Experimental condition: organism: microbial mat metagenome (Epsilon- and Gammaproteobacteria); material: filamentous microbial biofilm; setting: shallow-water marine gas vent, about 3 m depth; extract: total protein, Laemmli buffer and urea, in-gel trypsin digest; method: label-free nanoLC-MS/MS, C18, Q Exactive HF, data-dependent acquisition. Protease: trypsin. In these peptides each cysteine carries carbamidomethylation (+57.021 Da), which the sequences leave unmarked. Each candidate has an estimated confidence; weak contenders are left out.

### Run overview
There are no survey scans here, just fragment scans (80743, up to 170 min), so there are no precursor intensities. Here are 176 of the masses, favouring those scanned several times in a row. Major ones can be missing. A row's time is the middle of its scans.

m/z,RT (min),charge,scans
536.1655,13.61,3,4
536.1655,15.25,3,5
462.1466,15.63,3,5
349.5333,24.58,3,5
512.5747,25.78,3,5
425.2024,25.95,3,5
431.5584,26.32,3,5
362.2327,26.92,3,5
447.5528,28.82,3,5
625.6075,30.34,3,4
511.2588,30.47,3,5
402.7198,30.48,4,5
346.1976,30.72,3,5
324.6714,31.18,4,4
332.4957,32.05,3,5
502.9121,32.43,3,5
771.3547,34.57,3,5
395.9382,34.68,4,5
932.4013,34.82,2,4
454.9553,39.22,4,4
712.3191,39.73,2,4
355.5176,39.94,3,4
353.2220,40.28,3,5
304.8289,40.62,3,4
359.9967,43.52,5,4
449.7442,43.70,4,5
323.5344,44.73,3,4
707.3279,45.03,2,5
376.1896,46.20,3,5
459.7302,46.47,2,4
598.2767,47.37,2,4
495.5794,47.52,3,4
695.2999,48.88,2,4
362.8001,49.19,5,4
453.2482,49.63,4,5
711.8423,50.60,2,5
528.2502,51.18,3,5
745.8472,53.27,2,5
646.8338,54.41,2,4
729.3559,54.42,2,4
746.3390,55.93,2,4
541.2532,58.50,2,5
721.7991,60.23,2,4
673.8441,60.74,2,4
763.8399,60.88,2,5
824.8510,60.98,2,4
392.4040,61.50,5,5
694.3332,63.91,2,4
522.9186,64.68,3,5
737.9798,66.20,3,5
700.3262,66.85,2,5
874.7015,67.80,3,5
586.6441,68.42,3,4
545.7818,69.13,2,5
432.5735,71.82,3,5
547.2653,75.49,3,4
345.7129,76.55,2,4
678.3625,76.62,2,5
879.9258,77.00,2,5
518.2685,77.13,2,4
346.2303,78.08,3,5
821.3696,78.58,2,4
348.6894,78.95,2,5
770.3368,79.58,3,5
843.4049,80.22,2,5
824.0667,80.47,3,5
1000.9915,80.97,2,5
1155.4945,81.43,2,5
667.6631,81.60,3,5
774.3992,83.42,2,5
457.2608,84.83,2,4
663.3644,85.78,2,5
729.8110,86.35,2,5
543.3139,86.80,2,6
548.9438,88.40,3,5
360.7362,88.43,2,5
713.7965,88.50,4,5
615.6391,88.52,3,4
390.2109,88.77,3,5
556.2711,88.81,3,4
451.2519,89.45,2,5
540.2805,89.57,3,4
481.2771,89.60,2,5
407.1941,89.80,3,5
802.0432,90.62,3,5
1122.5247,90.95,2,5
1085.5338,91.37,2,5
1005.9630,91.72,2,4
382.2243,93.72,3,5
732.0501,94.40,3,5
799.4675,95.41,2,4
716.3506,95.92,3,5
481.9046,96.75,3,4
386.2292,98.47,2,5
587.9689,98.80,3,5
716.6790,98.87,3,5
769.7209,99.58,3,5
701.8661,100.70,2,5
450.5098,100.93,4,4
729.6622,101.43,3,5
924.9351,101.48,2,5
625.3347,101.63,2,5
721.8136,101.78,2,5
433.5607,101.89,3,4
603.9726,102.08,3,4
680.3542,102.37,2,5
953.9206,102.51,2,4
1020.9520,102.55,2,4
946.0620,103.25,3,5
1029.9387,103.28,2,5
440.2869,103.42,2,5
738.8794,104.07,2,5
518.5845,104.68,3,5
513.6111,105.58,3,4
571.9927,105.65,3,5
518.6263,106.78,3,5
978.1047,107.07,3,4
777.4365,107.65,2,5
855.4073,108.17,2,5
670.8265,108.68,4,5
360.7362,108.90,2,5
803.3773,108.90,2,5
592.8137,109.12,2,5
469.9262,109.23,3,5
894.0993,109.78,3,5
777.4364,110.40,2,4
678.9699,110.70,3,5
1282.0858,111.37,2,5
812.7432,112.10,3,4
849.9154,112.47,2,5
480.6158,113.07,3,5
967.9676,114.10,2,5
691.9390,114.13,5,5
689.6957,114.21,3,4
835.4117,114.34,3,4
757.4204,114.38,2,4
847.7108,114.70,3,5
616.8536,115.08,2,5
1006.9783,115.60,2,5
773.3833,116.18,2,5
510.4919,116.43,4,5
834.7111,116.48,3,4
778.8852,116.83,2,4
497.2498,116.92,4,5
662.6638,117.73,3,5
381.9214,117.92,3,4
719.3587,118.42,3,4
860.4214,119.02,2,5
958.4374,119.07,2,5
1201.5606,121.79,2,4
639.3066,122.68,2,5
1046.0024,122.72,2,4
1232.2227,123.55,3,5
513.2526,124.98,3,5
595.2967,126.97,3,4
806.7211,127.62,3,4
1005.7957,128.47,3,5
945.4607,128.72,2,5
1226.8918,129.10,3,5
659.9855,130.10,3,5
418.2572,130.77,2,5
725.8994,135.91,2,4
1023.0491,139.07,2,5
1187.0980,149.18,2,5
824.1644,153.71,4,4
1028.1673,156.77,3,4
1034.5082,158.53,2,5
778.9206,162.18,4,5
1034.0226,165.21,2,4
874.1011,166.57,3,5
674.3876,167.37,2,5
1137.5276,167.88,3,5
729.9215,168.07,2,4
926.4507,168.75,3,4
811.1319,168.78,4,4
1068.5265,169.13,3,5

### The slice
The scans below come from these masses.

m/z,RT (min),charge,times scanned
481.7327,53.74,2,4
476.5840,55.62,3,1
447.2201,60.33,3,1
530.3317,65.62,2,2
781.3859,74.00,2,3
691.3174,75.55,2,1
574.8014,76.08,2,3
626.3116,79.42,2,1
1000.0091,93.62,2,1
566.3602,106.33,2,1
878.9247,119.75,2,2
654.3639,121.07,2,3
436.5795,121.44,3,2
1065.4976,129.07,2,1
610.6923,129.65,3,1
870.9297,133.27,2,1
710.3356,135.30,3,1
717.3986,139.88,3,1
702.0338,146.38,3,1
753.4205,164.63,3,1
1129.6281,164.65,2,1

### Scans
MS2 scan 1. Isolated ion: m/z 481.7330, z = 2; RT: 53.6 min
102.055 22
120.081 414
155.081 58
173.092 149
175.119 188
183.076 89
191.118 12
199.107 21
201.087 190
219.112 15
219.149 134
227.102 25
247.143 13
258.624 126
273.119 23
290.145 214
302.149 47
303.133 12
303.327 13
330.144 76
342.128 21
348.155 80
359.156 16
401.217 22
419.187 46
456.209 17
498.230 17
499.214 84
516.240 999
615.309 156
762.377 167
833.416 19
Fragment assignments: 175.119 is y1 +R, 290.145 is y2 +D, 419.187 is y3 +E, 516.240 is y4 +P, 258.624 is y4(2+), 615.309 is y5 +V, 762.377 is y6 +F, 833.416 is y7 +A, 201.087 is b2 +EA, 348.155 is b3 +F, 273.119 is y2-NH3, 498.230 is y4-H2O, 499.214 is y4-NH3, 183.076 is b2-H2O, 330.144 is b3-H2O, 102.055 is a1, 173.092 is a2, 191.118 is int. AF-CO, 199.107 is int. PE-CO, 219.112 is int. AF, 219.149 is int. FV-CO, 227.102 is int. PE, 247.143 is int. FV, 342.128 is int. PED, 120.081 is imm. F
Putative IDs:
1) EAFVPEDR, firm

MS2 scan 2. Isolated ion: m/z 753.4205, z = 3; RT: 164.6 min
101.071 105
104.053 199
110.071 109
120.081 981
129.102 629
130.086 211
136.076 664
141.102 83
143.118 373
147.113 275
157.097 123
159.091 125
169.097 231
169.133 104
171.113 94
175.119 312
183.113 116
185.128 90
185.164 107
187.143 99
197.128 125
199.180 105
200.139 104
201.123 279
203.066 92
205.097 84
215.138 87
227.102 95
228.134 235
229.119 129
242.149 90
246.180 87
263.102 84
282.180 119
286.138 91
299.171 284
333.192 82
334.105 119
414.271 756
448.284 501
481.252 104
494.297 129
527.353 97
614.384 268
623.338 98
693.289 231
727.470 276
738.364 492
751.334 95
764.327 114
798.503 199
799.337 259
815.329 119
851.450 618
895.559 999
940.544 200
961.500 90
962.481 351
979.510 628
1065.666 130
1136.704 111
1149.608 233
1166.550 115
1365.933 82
Fragment assignments: 147.113 is y1 +K, 414.271 is y4 +PVA, 527.353 is y5 +L, 614.384 is y6 +S, 727.470 is y7 +L, 798.503 is y8 +A, 895.559 is y9 +P, 448.284 is y9(2+), 1065.666 is y11 +GL, 1136.704 is y12 +A, 203.066 is b2 +SD, 334.105 is b3 +M, 129.102 is y1-H2O, 130.086 is y1-NH3, 200.139 is y2-H2O, 201.123 is y2-NH3, 693.289 is b6-H2O, 764.327 is b7-H2O, 242.149 is int. LAG, 282.180 is int. LPA, 299.171 is int. AIN, 104.053 is imm. M, 136.076 is imm. Y
Putative IDs:
1) SDMYTIAINLAGLPALSLPVAK, firm

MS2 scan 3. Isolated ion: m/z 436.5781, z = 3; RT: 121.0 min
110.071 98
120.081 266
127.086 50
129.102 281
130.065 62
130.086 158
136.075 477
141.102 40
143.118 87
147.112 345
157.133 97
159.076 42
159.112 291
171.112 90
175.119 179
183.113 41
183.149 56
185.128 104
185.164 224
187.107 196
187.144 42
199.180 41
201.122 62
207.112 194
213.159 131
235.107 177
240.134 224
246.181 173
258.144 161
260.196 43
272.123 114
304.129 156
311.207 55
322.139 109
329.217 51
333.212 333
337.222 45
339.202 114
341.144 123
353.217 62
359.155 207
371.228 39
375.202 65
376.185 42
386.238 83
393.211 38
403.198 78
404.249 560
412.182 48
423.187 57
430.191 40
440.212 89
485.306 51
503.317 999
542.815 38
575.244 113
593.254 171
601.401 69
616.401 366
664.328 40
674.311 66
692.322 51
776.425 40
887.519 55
Fragment assignments: 147.112 is y1 +K, 246.181 is y2 +V, 333.212 is y3 +S, 404.249 is y4 +A, 503.317 is y5 +V, 616.401 is y6 +I, 887.519 is y9 +GDV, 235.107 is b2 +YA, 322.139 is b3 +S, 593.254 is b6 +VGD, 692.322 is b7 +V, 129.102 is y1-H2O, 130.086 is y1-NH3, 386.238 is y4-H2O, 485.306 is y5-H2O, 304.129 is b3-H2O, 403.198 is b4-H2O, 575.244 is b6-H2O, 674.311 is b7-H2O, 207.112 is a2, 664.328 is a7, 143.118 is int. VA-CO, 159.076 is int. AS, 159.112 is int. SV-CO, 171.112 is int. VA, 185.164 is int. VI-CO, 187.107 is int. SV, 213.159 is int. VI, 240.134 is int. ASV-H2O, 258.144 is int. ASV, 272.123 is int. VGD, 359.155 is int. SVGD, 371.228 is int. IVAS, 136.075 is imm. Y
Putative IDs:
1) YASVGDVIVASVK, firm

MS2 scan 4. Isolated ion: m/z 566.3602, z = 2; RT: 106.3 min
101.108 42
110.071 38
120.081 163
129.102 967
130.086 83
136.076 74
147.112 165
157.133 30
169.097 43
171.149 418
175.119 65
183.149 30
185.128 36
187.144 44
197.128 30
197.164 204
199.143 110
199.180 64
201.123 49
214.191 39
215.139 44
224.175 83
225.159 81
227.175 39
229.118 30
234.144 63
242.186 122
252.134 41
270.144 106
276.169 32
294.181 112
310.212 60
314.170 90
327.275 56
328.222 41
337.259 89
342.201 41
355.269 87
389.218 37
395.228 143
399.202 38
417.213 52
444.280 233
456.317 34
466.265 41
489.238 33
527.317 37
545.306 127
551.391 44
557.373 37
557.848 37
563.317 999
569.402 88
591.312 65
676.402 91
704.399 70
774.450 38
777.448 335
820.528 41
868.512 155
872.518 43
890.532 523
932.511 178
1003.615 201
Fragment assignments: 147.112 is y1 +K, 294.181 is y2 +F, 395.228 is y3 +T, 466.265 is y4 +A, 563.317 is y5 +P, 676.402 is y6 +I, 777.448 is y7 +T, 890.532 is y8 +I, 1003.615 is y9 +L, 242.186 is b2 +KL, 355.269 is b3 +I, 456.317 is b4 +T, 569.402 is b5 +I, 129.102 is y1-H2O, 130.086 is y1-NH3, 276.169 is y2-H2O, 545.306 is y5-H2O, 872.518 is y8-H2O, 224.175 is b2-H2O, 225.159 is b2-NH3, 337.259 is b3-H2O, 551.391 is b5-H2O, 820.528 is b8-H2O, 101.108 is a1, 214.191 is a2, 327.275 is a3, 557.848 is prec-NH3(2+), 169.097 is int. PA, 187.144 is int. IT-CO, 197.128 is int. IT-H2O, 199.180 is int. LI-CO, 215.139 is int. IT, 227.175 is int. LI, 252.134 is int. PAT-H2O, 270.144 is int. PAT, 310.212 is int. LIT-H2O, 328.222 is int. LIT, 417.213 is int. PATF, 120.081 is imm. F
Putative IDs:
1) KLITIPATFK, fair
2) KLLTIPATFK, speculative
Looks chimeric with: VVDLIM[Oxidation]PISK (2+), giving 199.143 is b2, 234.144 is y2, 314.170 is b3, 444.280 is y4, 591.312 is y5, 704.399 is y6, 932.511 is y8

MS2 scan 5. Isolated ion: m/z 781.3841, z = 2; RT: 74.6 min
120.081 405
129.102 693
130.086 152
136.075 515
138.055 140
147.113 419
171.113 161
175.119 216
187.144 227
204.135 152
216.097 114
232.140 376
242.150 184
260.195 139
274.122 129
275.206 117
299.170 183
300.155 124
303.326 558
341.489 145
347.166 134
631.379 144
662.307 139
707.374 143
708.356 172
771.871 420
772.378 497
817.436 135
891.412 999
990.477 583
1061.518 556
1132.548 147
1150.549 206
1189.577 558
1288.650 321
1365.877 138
Fragment assignments: no assignments
Putative IDs: no peptide assigned

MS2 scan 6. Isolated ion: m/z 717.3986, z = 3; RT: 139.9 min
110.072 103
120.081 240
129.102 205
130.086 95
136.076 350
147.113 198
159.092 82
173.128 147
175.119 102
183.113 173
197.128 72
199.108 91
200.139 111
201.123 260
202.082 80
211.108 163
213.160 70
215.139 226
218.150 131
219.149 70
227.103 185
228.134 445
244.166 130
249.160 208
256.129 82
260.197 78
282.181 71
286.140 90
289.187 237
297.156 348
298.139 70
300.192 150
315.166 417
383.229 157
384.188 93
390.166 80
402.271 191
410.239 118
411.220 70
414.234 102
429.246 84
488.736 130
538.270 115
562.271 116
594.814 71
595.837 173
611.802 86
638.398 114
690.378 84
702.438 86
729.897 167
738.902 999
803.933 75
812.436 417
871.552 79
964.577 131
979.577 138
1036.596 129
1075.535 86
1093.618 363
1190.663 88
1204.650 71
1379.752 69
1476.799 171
Fragment assignments: 147.113 is y1 +K, 218.150 is y2 +A, 289.187 is y3 +A, 402.271 is y4 +I, 638.398 is y6 +HV, 979.577 is y9 +PLM, 1036.596 is y10 +G, 1093.618 is y11 +G, 1379.752 is y14 +GTQ, 690.378 is y14(2+), 1476.799 is y15 +P, 738.902 is y15(2+), 812.436 is y16(2+) +F, 228.134 is b2 +LN, 315.166 is b3 +S, 129.102 is y1-H2O, 130.086 is y1-NH3, 201.123 is y2-NH3, 1204.650 is y12-NH3, 729.897 is y15-H2O(2+), 211.108 is b2-NH3, 297.156 is b3-H2O, 298.139 is b3-NH3, 410.239 is b4-H2O, 411.220 is b4-NH3, 200.139 is a2, 202.082 is int. NS, 213.160 is int. LV, 256.129 is int. PGT, 282.181 is int. SLV-H2O, 300.192 is int. SLV, 384.188 is int. PGTQ, 414.234 is int. NSLV, 110.072 is imm. H, 120.081 is imm. F
Putative IDs:
1) LNSLVFPGTQGGPLMHVIAAK, firm

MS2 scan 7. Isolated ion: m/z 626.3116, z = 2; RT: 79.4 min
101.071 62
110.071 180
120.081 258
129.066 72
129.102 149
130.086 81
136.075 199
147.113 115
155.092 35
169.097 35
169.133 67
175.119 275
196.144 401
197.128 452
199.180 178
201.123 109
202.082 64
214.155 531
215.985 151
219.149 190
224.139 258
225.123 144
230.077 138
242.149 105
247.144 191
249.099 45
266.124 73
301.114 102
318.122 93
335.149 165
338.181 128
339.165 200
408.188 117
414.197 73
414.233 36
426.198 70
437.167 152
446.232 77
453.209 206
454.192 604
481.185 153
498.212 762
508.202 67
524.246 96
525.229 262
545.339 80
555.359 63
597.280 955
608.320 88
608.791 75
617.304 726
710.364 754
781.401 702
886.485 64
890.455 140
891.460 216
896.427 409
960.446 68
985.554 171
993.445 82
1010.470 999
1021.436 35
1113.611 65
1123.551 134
Fragment assignments: 175.119 is y1 +R, 335.149 is y2 +C, 498.212 is y3 +Y, 597.280 is y4 +V, 710.364 is y5 +L, 781.401 is y6 +A, 896.427 is y7 +D, 1010.470 is y8 +N, 1123.551 is y9 +L, 242.149 is b2 +QL, 318.122 is y2-NH3, 481.185 is y3-NH3, 993.445 is y8-NH3, 224.139 is b2-H2O, 225.123 is b2-NH3, 338.181 is b3-H2O, 339.165 is b3-NH3, 453.209 is b4-H2O, 454.192 is b4-NH3, 524.246 is b5-H2O, 525.229 is b5-NH3, 101.071 is a1, 214.155 is a2, 617.304 is prec-H2O(2+), 202.082 is int. ND-CO, 230.077 is int. ND, 301.114 is int. NDA, 414.197 is int. LNDA, 136.075 is imm. Y
Putative IDs:
1) QLNDALVYCR, firm

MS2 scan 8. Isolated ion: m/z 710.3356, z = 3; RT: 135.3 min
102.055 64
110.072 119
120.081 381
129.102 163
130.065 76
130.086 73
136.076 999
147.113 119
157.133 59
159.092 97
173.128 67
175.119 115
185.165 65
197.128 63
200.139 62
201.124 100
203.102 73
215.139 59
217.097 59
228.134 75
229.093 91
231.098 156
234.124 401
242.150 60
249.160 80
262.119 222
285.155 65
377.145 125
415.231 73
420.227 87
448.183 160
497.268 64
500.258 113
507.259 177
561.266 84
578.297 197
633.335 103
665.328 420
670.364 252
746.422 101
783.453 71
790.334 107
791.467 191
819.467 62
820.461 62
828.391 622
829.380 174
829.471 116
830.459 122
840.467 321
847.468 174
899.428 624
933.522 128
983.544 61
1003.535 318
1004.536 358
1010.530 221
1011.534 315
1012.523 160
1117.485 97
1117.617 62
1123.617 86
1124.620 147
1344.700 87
Fragment assignments: 147.113 is y1 +K, 420.227 is y3 +CI, 507.259 is y4 +S, 578.297 is y5 +A, 665.328 is y6 +S, 828.391 is y7 +Y, 899.428 is y8 +A, 262.119 is b2 +NF, 377.145 is b3 +D, 448.183 is b4 +A, 561.266 is b5 +L, 790.334 is b7 +ND, 1117.485 is b10 +VNN, 129.102 is y1-H2O, 130.086 is y1-NH3, 234.124 is a2, 200.139 is int. LN-CO, 228.134 is int. LN, 229.093 is int. NN, 120.081 is imm. F, 136.076 is imm. Y
Putative IDs:
1) NFDALNDVNNLAYSASCIK, firm
Looks chimeric with: RIEYALTYIYGIGLHTSR (3+), giving 175.119 is y1, 500.258 is y4, 633.335 is b5, 670.364 is y6, 746.422 is b6, 840.467 is y8, 847.468 is b7, 1003.535 is y9, 1010.530 is b8, 1123.617 is b9

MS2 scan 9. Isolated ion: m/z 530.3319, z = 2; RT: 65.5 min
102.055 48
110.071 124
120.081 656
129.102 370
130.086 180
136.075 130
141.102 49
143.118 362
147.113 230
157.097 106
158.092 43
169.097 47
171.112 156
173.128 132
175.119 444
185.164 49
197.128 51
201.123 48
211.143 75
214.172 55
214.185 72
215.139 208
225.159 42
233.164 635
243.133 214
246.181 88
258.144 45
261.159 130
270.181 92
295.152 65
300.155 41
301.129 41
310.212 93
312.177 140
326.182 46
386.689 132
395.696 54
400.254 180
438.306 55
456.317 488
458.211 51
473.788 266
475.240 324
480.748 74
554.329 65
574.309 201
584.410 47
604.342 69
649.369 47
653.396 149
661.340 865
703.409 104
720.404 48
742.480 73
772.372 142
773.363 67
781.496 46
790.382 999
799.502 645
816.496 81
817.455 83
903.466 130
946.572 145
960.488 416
Fragment assignments: 147.113 is y1 +K, 246.181 is y2 +V, 456.317 is y4 +PL, 584.410 is y5 +K, 742.480 is y7 +GT, 799.502 is y8 +G, 400.254 is y8(2+), 946.572 is y9 +F, 473.788 is y9(2+), 261.159 is b2 +LF, 604.342 is b6, 129.102 is y1-H2O, 130.086 is y1-NH3, 438.306 is y4-H2O, 781.496 is y8-H2O, 233.164 is a2, 310.212 is int. PLV, 120.081 is imm. F
Putative IDs:
1) LFGGTKPLVK, firm

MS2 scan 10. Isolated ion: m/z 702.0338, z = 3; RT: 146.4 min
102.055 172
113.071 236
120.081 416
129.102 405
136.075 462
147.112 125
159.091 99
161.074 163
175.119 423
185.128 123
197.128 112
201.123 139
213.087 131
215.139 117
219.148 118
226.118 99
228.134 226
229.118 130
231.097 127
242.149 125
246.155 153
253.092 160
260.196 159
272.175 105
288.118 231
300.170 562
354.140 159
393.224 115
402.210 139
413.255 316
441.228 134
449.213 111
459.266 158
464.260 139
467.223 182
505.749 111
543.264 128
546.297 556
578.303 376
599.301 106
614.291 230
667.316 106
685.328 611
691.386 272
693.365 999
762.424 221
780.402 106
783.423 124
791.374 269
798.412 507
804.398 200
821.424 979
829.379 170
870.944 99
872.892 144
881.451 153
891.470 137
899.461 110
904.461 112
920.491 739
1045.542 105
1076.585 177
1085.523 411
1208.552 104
Fragment assignments: 175.119 is y1 +R, 246.155 is y2 +A, 459.266 is y4 +NV, 546.297 is y5 +S, 693.365 is y6 +F, 821.424 is y7 +Q, 920.491 is y8 +V, 1076.585 is y10 +GV, 253.092 is b2 +DH, 354.140 is b3 +T, 467.223 is b4 +I, 614.291 is b5 +F, 685.328 is b6 +A, 798.412 is b7 +I, 899.461 is b8 +T, 1085.523 is b10 +EG, 543.264 is b10(2+), 804.398 is y7-NH3, 402.210 is y7-H2O(2+), 449.213 is b4-H2O, 667.316 is b6-H2O, 780.402 is b7-H2O, 881.451 is b8-H2O, 441.228 is b8-H2O(2+), 505.749 is b9-H2O(2+), 185.128 is int. AI, 197.128 is int. TI-H2O, 213.087 is int. TE-H2O, 215.139 is int. TI, 228.134 is int. VQ, 231.097 is int. TE, 288.118 is int. TEG, 102.055 is imm. E, 120.081 is imm. F
Putative IDs:
1) DHTIFAITEGVVQFSNVAR, firm

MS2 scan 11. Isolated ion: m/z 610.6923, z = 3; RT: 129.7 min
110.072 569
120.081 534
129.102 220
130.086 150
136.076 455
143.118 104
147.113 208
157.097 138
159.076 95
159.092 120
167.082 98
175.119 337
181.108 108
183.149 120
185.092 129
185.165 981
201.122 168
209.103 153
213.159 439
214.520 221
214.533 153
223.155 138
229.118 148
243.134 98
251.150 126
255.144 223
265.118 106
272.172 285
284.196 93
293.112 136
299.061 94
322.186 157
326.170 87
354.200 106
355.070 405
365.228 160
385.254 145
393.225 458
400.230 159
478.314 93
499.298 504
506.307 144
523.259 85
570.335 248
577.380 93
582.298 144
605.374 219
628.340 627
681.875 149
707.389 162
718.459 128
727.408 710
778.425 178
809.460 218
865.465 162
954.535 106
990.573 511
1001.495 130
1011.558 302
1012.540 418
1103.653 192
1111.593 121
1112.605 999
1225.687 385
Fragment assignments: 175.119 is y1 +R, 272.172 is y2 +P, 385.254 is y3 +L, 499.298 is y4 +N, 628.340 is y5 +E, 727.408 is y6 +V, 954.535 is y9 +GGI, 1011.558 is y10 +G, 1112.605 is y11 +T, 1225.687 is y12 +I, 681.875 is y13(2+) +H, 809.460 is y16(2+) +ALA, 213.159 is b2 +IV, 284.196 is b3 +A, 605.374 is b6 +LAH, 718.459 is b7 +I, 990.573 is b11, 1103.653 is b12 +I, 255.144 is y2-NH3, 185.165 is a2, 577.380 is a6, 159.076 is int. TG, 181.108 is int. AH-CO, 201.122 is int. VE-CO, 209.103 is int. AH, 223.155 is int. HI-CO, 229.118 is int. VE, 251.150 is int. HI, 322.186 is int. LAH, 393.225 is int. ALAH, 110.072 is imm. H
Putative IDs:
1) IVALAHITGGGIVENLPR, firm

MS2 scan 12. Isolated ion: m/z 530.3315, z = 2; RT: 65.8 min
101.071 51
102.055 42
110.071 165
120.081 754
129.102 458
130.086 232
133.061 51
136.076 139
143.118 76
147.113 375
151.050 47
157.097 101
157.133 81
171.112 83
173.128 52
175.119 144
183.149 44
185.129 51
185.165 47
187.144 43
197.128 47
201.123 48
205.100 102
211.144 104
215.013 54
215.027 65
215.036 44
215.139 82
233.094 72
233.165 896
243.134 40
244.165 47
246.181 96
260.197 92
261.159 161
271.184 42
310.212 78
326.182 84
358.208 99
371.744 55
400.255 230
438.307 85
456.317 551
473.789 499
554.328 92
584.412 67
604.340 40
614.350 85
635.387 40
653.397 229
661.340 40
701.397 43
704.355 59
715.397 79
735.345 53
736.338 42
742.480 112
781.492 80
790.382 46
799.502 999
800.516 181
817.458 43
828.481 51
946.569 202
Same precursor as scan 9 and at about the same time. The peaks in common include scan 9's y2, y4, y5, y7, y8, y8(2+), y9 and y9(2+).
Fragment assignments: 147.113 is y1 +K, 246.181 is y2 +V, 456.317 is y4 +PL, 584.412 is y5 +K, 742.480 is y7 +GT, 371.744 is y7(2+), 799.502 is y8 +G, 400.255 is y8(2+), 946.569 is y9 +F, 473.789 is y9(2+), 261.159 is b2 +LF, 604.340 is b6, 701.397 is b7 +P, 129.102 is y1-H2O, 130.086 is y1-NH3, 438.307 is y4-H2O, 781.492 is y8-H2O, 233.165 is a2, 183.149 is int. PL-CO, 211.144 is int. PL, 310.212 is int. PLV, 120.081 is imm. F
Putative IDs:
1) LFGGTKPLVK, firm

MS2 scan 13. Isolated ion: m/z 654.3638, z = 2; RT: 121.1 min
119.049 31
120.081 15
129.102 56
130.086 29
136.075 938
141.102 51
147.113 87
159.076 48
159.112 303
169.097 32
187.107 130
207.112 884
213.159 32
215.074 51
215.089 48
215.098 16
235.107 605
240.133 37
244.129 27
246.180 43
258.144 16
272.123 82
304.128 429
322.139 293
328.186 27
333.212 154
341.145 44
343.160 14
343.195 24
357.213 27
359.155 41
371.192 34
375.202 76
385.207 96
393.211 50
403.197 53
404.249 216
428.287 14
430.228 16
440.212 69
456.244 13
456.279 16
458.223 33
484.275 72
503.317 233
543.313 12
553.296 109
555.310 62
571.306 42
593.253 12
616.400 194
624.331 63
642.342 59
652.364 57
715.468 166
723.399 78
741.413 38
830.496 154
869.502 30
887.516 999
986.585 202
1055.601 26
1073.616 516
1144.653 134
The same neutral mass as scan 3, at another charge and at about the same time. Shared peaks include scan 3's b6, y1, y2, y3, y4, y5, y6 and y9.
Fragment assignments: 147.113 is y1 +K, 246.180 is y2 +V, 333.212 is y3 +S, 404.249 is y4 +A, 503.317 is y5 +V, 616.400 is y6 +I, 715.468 is y7 +V, 830.496 is y8 +D, 887.516 is y9 +G, 986.585 is y10 +V, 1073.616 is y11 +S, 1144.653 is y12 +A, 235.107 is b2 +YA, 322.139 is b3 +S, 593.253 is b6 +VGD, 129.102 is y1-H2O, 130.086 is y1-NH3, 869.502 is y9-H2O, 1055.601 is y11-H2O, 304.128 is b3-H2O, 403.197 is b4-H2O, 207.112 is a2, 159.076 is int. AS, 159.112 is int. SV-CO, 169.097 is int. SV-H2O, 187.107 is int. SV, 213.159 is int. VI, 240.133 is int. ASV-H2O, 244.129 is int. SVG, 258.144 is int. ASV, 272.123 is int. VGD, 328.186 is int. DVI, 357.213 is int. VASV, 359.155 is int. SVGD, 371.192 is int. VGDV, 385.207 is int. GDVI, 136.075 is imm. Y
Putative IDs:
1) YASVGDVIVASVK, firm

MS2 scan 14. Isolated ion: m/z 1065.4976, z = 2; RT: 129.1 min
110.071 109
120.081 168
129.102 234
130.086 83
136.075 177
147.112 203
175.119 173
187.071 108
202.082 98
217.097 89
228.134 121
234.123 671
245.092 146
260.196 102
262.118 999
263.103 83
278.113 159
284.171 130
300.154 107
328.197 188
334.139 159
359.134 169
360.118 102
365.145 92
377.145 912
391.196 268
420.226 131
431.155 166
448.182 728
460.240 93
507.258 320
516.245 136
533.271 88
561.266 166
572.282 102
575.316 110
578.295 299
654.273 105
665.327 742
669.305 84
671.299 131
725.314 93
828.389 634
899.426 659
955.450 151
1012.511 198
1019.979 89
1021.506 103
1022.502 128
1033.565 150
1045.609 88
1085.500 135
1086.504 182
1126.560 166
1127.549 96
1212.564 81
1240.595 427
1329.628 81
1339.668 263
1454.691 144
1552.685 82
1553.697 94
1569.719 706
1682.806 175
Relative to scan 8, this peptide measures about 1.00 Da heavier. Recurring here: that scan's b5, y1, y3, y4, y5, y6, y7 and y8.
Fragment assignments: 147.112 is y1 +K, 260.196 is y2 +I, 420.226 is y3 +C, 507.258 is y4 +S, 578.295 is y5 +A, 665.327 is y6 +S, 828.389 is y7 +Y, 899.426 is y8 +A, 1012.511 is y9 +L, 1126.560 is y10 +N, 1240.595 is y11 +N, 1339.668 is y12 +V, 1454.691 is y13 +D, 1569.719 is y14 +N[Deamidated], 1682.806 is y15 +L, 262.118 is b2 +NF, 377.145 is b3 +D, 448.182 is b4 +A, 561.266 is b5 +L, 1552.685 is b14, 129.102 is y1-H2O, 130.086 is y1-NH3, 245.092 is b2-NH3, 359.134 is b3-H2O, 360.118 is b3-NH3, 431.155 is b4-NH3, 234.123 is a2, 533.271 is a5, 187.071 is int. DA, 228.134 is int. NL, 263.103 is int. FD, 300.154 is int. DAL, 334.139 is int. FDA, 120.081 is imm. F, 136.075 is imm. Y, 1553.697 is b14+i
Putative IDs:
1) NFDALN[Deamidated]DVNNLAYSASCIK, firm

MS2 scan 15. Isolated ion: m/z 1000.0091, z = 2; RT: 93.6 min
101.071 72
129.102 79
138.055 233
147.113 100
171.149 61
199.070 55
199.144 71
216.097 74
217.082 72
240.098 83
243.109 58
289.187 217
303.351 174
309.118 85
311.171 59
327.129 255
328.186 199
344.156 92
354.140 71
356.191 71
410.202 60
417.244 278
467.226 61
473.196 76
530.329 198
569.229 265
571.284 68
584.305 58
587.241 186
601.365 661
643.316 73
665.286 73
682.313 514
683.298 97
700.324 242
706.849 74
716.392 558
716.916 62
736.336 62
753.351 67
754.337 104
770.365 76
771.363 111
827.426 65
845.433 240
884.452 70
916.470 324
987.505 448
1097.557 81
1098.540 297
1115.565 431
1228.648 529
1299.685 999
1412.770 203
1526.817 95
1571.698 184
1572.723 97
Fragment assignments: 147.113 is y1 +K, 289.187 is y3 +AA, 417.244 is y4 +Q, 530.329 is y5 +I, 601.365 is y6 +A, 716.392 is y7 +N[Deamidated], 845.433 is y8 +E, 916.470 is y9 +A, 987.505 is y10 +A, 1115.565 is y11 +Q, 1228.648 is y12 +I, 1299.685 is y13 +A, 1412.770 is y14 +I, 1526.817 is y15 +N, 217.082 is b2 +ES, 473.196 is b4 +QQ, 587.241 is b5 +N, 700.324 is b6 +I, 771.363 is b7 +A, 884.452 is b8 +I, 129.102 is y1-H2O, 827.426 is y8-H2O, 1097.557 is y11-H2O, 1098.540 is y11-NH3, 199.070 is b2-H2O, 327.129 is b3-H2O, 569.229 is b5-H2O, 682.313 is b6-H2O, 683.298 is b6-NH3, 753.351 is b7-H2O, 754.337 is b7-NH3, 216.097 is int. SQ, 243.109 is int. QN, 344.156 is int. SQQ, 356.191 is int. QNI, 101.071 is imm. Q
Putative IDs:
1) ESQQNIAIQAAEN[Deamidated]AIQAAK, firm

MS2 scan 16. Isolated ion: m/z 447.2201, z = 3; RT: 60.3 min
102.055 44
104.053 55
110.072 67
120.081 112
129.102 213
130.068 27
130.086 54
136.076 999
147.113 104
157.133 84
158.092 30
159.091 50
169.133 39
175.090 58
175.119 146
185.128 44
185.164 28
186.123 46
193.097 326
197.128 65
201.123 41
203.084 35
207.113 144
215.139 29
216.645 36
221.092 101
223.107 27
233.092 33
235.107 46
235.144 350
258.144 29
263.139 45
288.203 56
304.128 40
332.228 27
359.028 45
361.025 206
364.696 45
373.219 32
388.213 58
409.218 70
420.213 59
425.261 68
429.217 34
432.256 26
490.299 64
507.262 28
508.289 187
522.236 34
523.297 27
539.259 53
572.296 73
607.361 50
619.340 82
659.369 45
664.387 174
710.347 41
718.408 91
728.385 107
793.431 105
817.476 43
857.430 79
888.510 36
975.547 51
Fragment assignments: 175.119 is y1 +R, 288.203 is y2 +I, 425.261 is y3 +H, 572.296 is y4 +M[Oxidation], 728.385 is y6 +GV, 364.696 is y6(2+), 857.430 is y7 +E, 429.217 is y7(2+), 539.259 is y9(2+) +GY, 263.139 is b2 +YV, 158.092 is y1-NH3, 664.387 is y6-CH4SO, 793.431 is y7-CH4SO, 420.213 is y7-H2O(2+), 507.262 is y9-CH4SO(2+), 235.144 is a2, 193.097 is int. GY-CO, 221.092 is int. GY, 102.055 is imm. E, 104.053 is imm. M, 110.072 is imm. H, 136.076 is imm. Y
Putative IDs:
1) YVGYEGVM[Oxidation]HIR, firm

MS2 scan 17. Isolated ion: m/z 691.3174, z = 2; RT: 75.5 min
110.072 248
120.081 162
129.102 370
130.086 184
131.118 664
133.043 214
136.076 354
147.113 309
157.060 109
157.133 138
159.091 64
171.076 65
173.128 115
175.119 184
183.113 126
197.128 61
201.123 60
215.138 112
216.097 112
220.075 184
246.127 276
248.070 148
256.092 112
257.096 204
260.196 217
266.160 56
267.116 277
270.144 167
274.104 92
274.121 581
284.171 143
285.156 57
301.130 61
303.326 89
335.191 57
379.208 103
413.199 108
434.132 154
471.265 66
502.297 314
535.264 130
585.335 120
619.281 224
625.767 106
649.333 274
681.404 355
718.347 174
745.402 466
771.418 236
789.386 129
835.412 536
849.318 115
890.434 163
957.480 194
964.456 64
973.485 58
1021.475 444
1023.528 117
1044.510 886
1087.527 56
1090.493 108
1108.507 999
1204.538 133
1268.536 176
Fragment assignments: 147.113 is y1 +K, 260.196 is y2 +L, 502.297 is y4 +NQ, 649.333 is y5 +M[Oxidation], 835.412 is y6 +W, 964.456 is y7 +E, 1021.475 is y8 +G, 1108.507 is y9 +S, 1268.536 is y10 +C, 274.121 is b2 +IC, 129.102 is y1-H2O, 130.086 is y1-NH3, 585.335 is y5-CH4SO, 771.418 is y6-CH4SO, 957.480 is y8-CH4SO, 1044.510 is y9-CH4SO, 1090.493 is y9-H2O, 1204.538 is y10-CH4SO, 625.767 is y10-H2O(2+), 246.127 is a2, 256.092 is int. SGE-H2O, 274.104 is int. SGE, 434.132 is int. CSGE, 133.043 is imm. C(cam), 159.091 is imm. W
Putative IDs:
1) ICSGEWM[Oxidation]NQLK, firm

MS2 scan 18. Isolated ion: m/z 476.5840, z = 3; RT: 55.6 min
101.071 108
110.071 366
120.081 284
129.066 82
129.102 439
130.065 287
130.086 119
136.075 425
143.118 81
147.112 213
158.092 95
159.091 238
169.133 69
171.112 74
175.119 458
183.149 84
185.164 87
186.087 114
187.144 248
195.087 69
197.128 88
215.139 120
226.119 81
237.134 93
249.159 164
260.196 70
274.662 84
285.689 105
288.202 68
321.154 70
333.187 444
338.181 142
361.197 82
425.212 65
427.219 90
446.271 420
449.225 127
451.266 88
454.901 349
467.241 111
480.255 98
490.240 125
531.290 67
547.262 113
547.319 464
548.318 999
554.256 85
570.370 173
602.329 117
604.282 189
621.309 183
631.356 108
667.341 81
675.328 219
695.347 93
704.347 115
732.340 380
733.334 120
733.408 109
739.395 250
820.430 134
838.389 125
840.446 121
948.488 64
Fragment assignments: 175.119 is y1 +R, 333.187 is y3 +GT, 446.271 is y4 +L, 547.319 is y5 +T, 820.430 is y7 +SW, 948.488 is y8 +Q, 480.255 is b4, 695.347 is b6 +QS, 158.092 is y1-NH3, 226.119 is b2-H2O, 101.071 is imm. Q, 110.071 is imm. H, 159.091 is imm. W
Putative IDs:
1) DKVHQSWTLGTR, firm

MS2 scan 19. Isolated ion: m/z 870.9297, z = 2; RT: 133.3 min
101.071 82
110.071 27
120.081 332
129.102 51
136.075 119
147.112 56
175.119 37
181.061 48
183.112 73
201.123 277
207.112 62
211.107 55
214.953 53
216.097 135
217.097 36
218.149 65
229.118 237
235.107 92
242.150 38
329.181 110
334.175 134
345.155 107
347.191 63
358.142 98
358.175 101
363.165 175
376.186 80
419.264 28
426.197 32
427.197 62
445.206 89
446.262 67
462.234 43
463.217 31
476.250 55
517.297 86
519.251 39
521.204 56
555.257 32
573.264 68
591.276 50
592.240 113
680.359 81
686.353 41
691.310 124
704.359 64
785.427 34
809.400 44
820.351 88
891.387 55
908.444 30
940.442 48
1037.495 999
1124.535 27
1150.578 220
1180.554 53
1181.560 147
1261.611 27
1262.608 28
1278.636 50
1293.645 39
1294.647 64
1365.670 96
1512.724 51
Fragment assignments: 147.112 is y1 +K, 218.149 is y2 +A, 347.191 is y3 +E, 446.262 is y4 +V, 517.297 is y5 +A, 680.359 is y6 +Y, 809.400 is y7 +E, 940.442 is y8 +M, 1037.495 is y9 +P, 519.251 is y9(2+), 1150.578 is y10 +L, 1278.636 is y11 +Q, 1365.670 is y12 +S, 1512.724 is y13 +F, 229.118 is b2 +EV, 376.186 is b3 +F, 463.217 is b4 +S, 591.276 is b5 +Q, 704.359 is b6 +L, 129.102 is y1-H2O, 329.181 is y3-H2O, 1261.611 is y11-NH3, 211.107 is b2-H2O, 358.175 is b3-H2O, 445.206 is b4-H2O, 573.264 is b5-H2O, 686.353 is b6-H2O, 201.123 is a2, 207.112 is int. FS-CO, 216.097 is int. SQ, 217.097 is int. FS-H2O, 235.107 is int. FS, 242.150 is int. QL, 334.175 is int. VFS, 345.155 is int. FSQ-H2O, 358.142 is int. PME, 363.165 is int. FSQ, 462.234 is int. VFSQ, 476.250 is int. FSQL, 521.204 is int. PMEY, 592.240 is int. PMEYA, 691.310 is int. PMEYAV, 101.071 is imm. Q, 120.081 is imm. F, 136.075 is imm. Y, 1262.608 is y11-NH3+i
Putative IDs:
1) EVFSQLPMEYAVEAK, firm

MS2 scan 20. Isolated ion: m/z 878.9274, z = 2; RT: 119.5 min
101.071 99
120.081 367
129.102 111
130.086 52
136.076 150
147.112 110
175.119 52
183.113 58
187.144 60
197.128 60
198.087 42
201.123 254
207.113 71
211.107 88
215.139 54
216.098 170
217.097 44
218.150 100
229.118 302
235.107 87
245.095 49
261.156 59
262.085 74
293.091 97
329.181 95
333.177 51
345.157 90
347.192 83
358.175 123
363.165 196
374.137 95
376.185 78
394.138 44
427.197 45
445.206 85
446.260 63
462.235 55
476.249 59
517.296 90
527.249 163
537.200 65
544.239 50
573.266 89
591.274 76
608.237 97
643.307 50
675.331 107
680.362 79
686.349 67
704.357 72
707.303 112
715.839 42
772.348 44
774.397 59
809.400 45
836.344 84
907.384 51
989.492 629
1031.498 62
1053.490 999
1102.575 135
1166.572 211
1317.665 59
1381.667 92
Compared with scan 19, this peptide measures about 16.00 Da heavier. Shared peaks include scan 19's b6, y1, y2, y3, y4, y5, y6 and y7. Moved by the same mass, divided by the ion's charge: scan 19's y9 to 1053.490, y9(2+) to 527.249, y10 to 1166.572, y12 to 1381.667.
Fragment assignments: 147.112 is y1 +K, 218.150 is y2 +A, 347.192 is y3 +E, 446.260 is y4 +V, 517.296 is y5 +A, 680.362 is y6 +Y, 809.400 is y7 +E, 1053.490 is y9 +PM[Oxidation], 527.249 is y9(2+), 1166.572 is y10 +L, 1381.667 is y12 +SQ, 229.118 is b2 +EV, 376.185 is b3 +F, 591.274 is b5 +SQ, 704.357 is b6 +L, 129.102 is y1-H2O, 130.086 is y1-NH3, 329.181 is y3-H2O, 989.492 is y9-CH4SO, 1102.575 is y10-CH4SO, 1317.665 is y12-CH4SO, 211.107 is b2-H2O, 358.175 is b3-H2O, 445.206 is b4-H2O, 573.266 is b5-H2O, 686.349 is b6-H2O, 201.123 is a2, 198.087 is int. SQ-H2O, 207.113 is int. FS-CO, 216.098 is int. SQ, 217.097 is int. FS-H2O, 235.107 is int. FS, 245.095 is int. PM[Oxidation], 345.157 is int. FSQ-H2O, 363.165 is int. FSQ, 374.137 is int. PM[Oxidation]E, 462.235 is int. VFSQ, 476.249 is int. FSQL, 537.200 is int. PM[Oxidation]EY, 608.237 is int. PM[Oxidation]EYA, 707.303 is int. PM[Oxidation]EYAV, 101.071 is imm. Q, 120.081 is imm. F, 136.076 is imm. Y
Putative IDs:
1) EVFSQLPM[Oxidation]EYAVEAK, firm

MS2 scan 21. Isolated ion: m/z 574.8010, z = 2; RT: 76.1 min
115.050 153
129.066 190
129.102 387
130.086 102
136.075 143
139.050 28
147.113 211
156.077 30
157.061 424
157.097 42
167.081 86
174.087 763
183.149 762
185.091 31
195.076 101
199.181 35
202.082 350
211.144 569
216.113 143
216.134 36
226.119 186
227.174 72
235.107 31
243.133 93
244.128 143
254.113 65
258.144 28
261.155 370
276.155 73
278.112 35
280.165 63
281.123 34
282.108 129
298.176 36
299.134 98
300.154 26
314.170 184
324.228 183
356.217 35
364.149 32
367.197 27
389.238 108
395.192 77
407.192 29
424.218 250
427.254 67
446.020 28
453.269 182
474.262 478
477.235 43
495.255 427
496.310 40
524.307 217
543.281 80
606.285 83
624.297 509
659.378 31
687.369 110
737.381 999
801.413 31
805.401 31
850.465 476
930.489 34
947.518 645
Fragment assignments: 147.113 is y1 +K, 261.155 is y2 +N, 424.218 is y3 +Y, 495.255 is y4 +A, 624.297 is y5 +E, 737.381 is y6 +L, 850.465 is y7 +L, 947.518 is y8 +P, 474.262 is y8(2+), 202.082 is b2 +NS, 299.134 is b3 +P, 129.102 is y1-H2O, 130.086 is y1-NH3, 244.128 is y2-NH3, 407.192 is y3-NH3, 606.285 is y5-H2O, 930.489 is y8-NH3, 281.123 is b3-H2O, 282.108 is b3-NH3, 395.192 is b4-NH3, 174.087 is a2, 157.097 is int. SP-CO, 167.081 is int. SP-H2O, 183.149 is int. PL-CO, 185.091 is int. SP, 199.181 is int. LL-CO, 211.144 is int. PL, 227.174 is int. LL, 235.107 is int. AY, 243.133 is int. LE, 278.112 is int. YN, 280.165 is int. SPL-H2O, 298.176 is int. SPL, 314.170 is int. LEA, 324.228 is int. PLL, 356.217 is int. LLE, 364.149 is int. EAY, 427.254 is int. LLEA, 453.269 is int. PLLE, 477.235 is int. LEAY, 524.307 is int. PLLEA, 687.369 is int. PLLEAY, 136.075 is imm. Y
Putative IDs:
1) NSPLLEAYNK, firm

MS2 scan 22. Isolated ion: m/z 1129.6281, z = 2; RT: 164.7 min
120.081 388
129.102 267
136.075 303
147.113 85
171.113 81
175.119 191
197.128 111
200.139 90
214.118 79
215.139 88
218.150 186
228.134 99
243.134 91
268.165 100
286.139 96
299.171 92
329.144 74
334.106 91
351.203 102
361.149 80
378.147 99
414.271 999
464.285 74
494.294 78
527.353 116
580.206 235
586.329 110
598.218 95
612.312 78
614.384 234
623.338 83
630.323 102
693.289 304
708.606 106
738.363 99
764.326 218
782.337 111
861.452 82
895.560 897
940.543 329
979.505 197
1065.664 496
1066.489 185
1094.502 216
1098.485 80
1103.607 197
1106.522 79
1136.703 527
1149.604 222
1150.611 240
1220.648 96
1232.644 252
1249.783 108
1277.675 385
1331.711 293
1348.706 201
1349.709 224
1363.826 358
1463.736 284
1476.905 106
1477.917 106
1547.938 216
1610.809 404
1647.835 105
The same neutral mass as scan 2, at another charge and at about the same time. The peaks in common include scan 2's b3, y1, y4, y5, y6, y9, y11 and y12.
Fragment assignments: 147.113 is y1 +K, 218.150 is y2 +A, 414.271 is y4 +PV, 527.353 is y5 +L, 614.384 is y6 +S, 895.560 is y9 +PAL, 1065.664 is y11 +GL, 1136.703 is y12 +A, 1249.783 is y13 +L, 1363.826 is y14 +N, 1476.905 is y15 +I, 1547.938 is y16 +A, 334.106 is b3 +SDM, 598.218 is b5 +YT, 782.337 is b7 +IA, 129.102 is y1-H2O, 200.139 is y2-H2O, 580.206 is b5-H2O, 693.289 is b6-H2O, 764.326 is b7-H2O, 171.113 is int. GL, 197.128 is int. PV, 215.139 is int. TI, 228.134 is int. IN, 268.165 is int. GLP, 299.171 is int. AIN, 136.075 is imm. Y, 1477.917 is y15+i
Putative IDs:
1) SDMYTIAINLAGLPALSLPVAK, firm

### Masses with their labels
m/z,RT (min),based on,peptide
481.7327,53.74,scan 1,EAFVPEDR
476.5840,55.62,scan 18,DKVHQSWTLGTR
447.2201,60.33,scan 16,YVGYEGVM[Oxidation]HIR
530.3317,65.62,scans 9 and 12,LFGGTKPLVK
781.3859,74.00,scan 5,unassigned
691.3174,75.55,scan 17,ICSGEWM[Oxidation]NQLK
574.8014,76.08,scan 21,NSPLLEAYNK
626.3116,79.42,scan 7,QLNDALVYCR
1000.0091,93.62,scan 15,ESQQNIAIQAAEN[Deamidated]AIQAAK
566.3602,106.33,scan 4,KLITIPATFK (I or L uncertain)
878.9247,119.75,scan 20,EVFSQLPM[Oxidation]EYAVEAK
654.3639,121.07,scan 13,YASVGDVIVASVK
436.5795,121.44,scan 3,YASVGDVIVASVK
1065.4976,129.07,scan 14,NFDALN[Deamidated]DVNNLAYSASCIK
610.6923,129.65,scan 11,IVALAHITGGGIVENLPR
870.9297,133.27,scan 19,EVFSQLPMEYAVEAK
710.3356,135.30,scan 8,NFDALNDVNNLAYSASCIK
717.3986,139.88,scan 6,LNSLVFPGTQGGPLMHVIAAK
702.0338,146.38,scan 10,DHTIFAITEGVVQFSNVAR
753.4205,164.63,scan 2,SDMYTIAINLAGLPALSLPVAK
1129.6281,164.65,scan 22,SDMYTIAINLAGLPALSLPVAK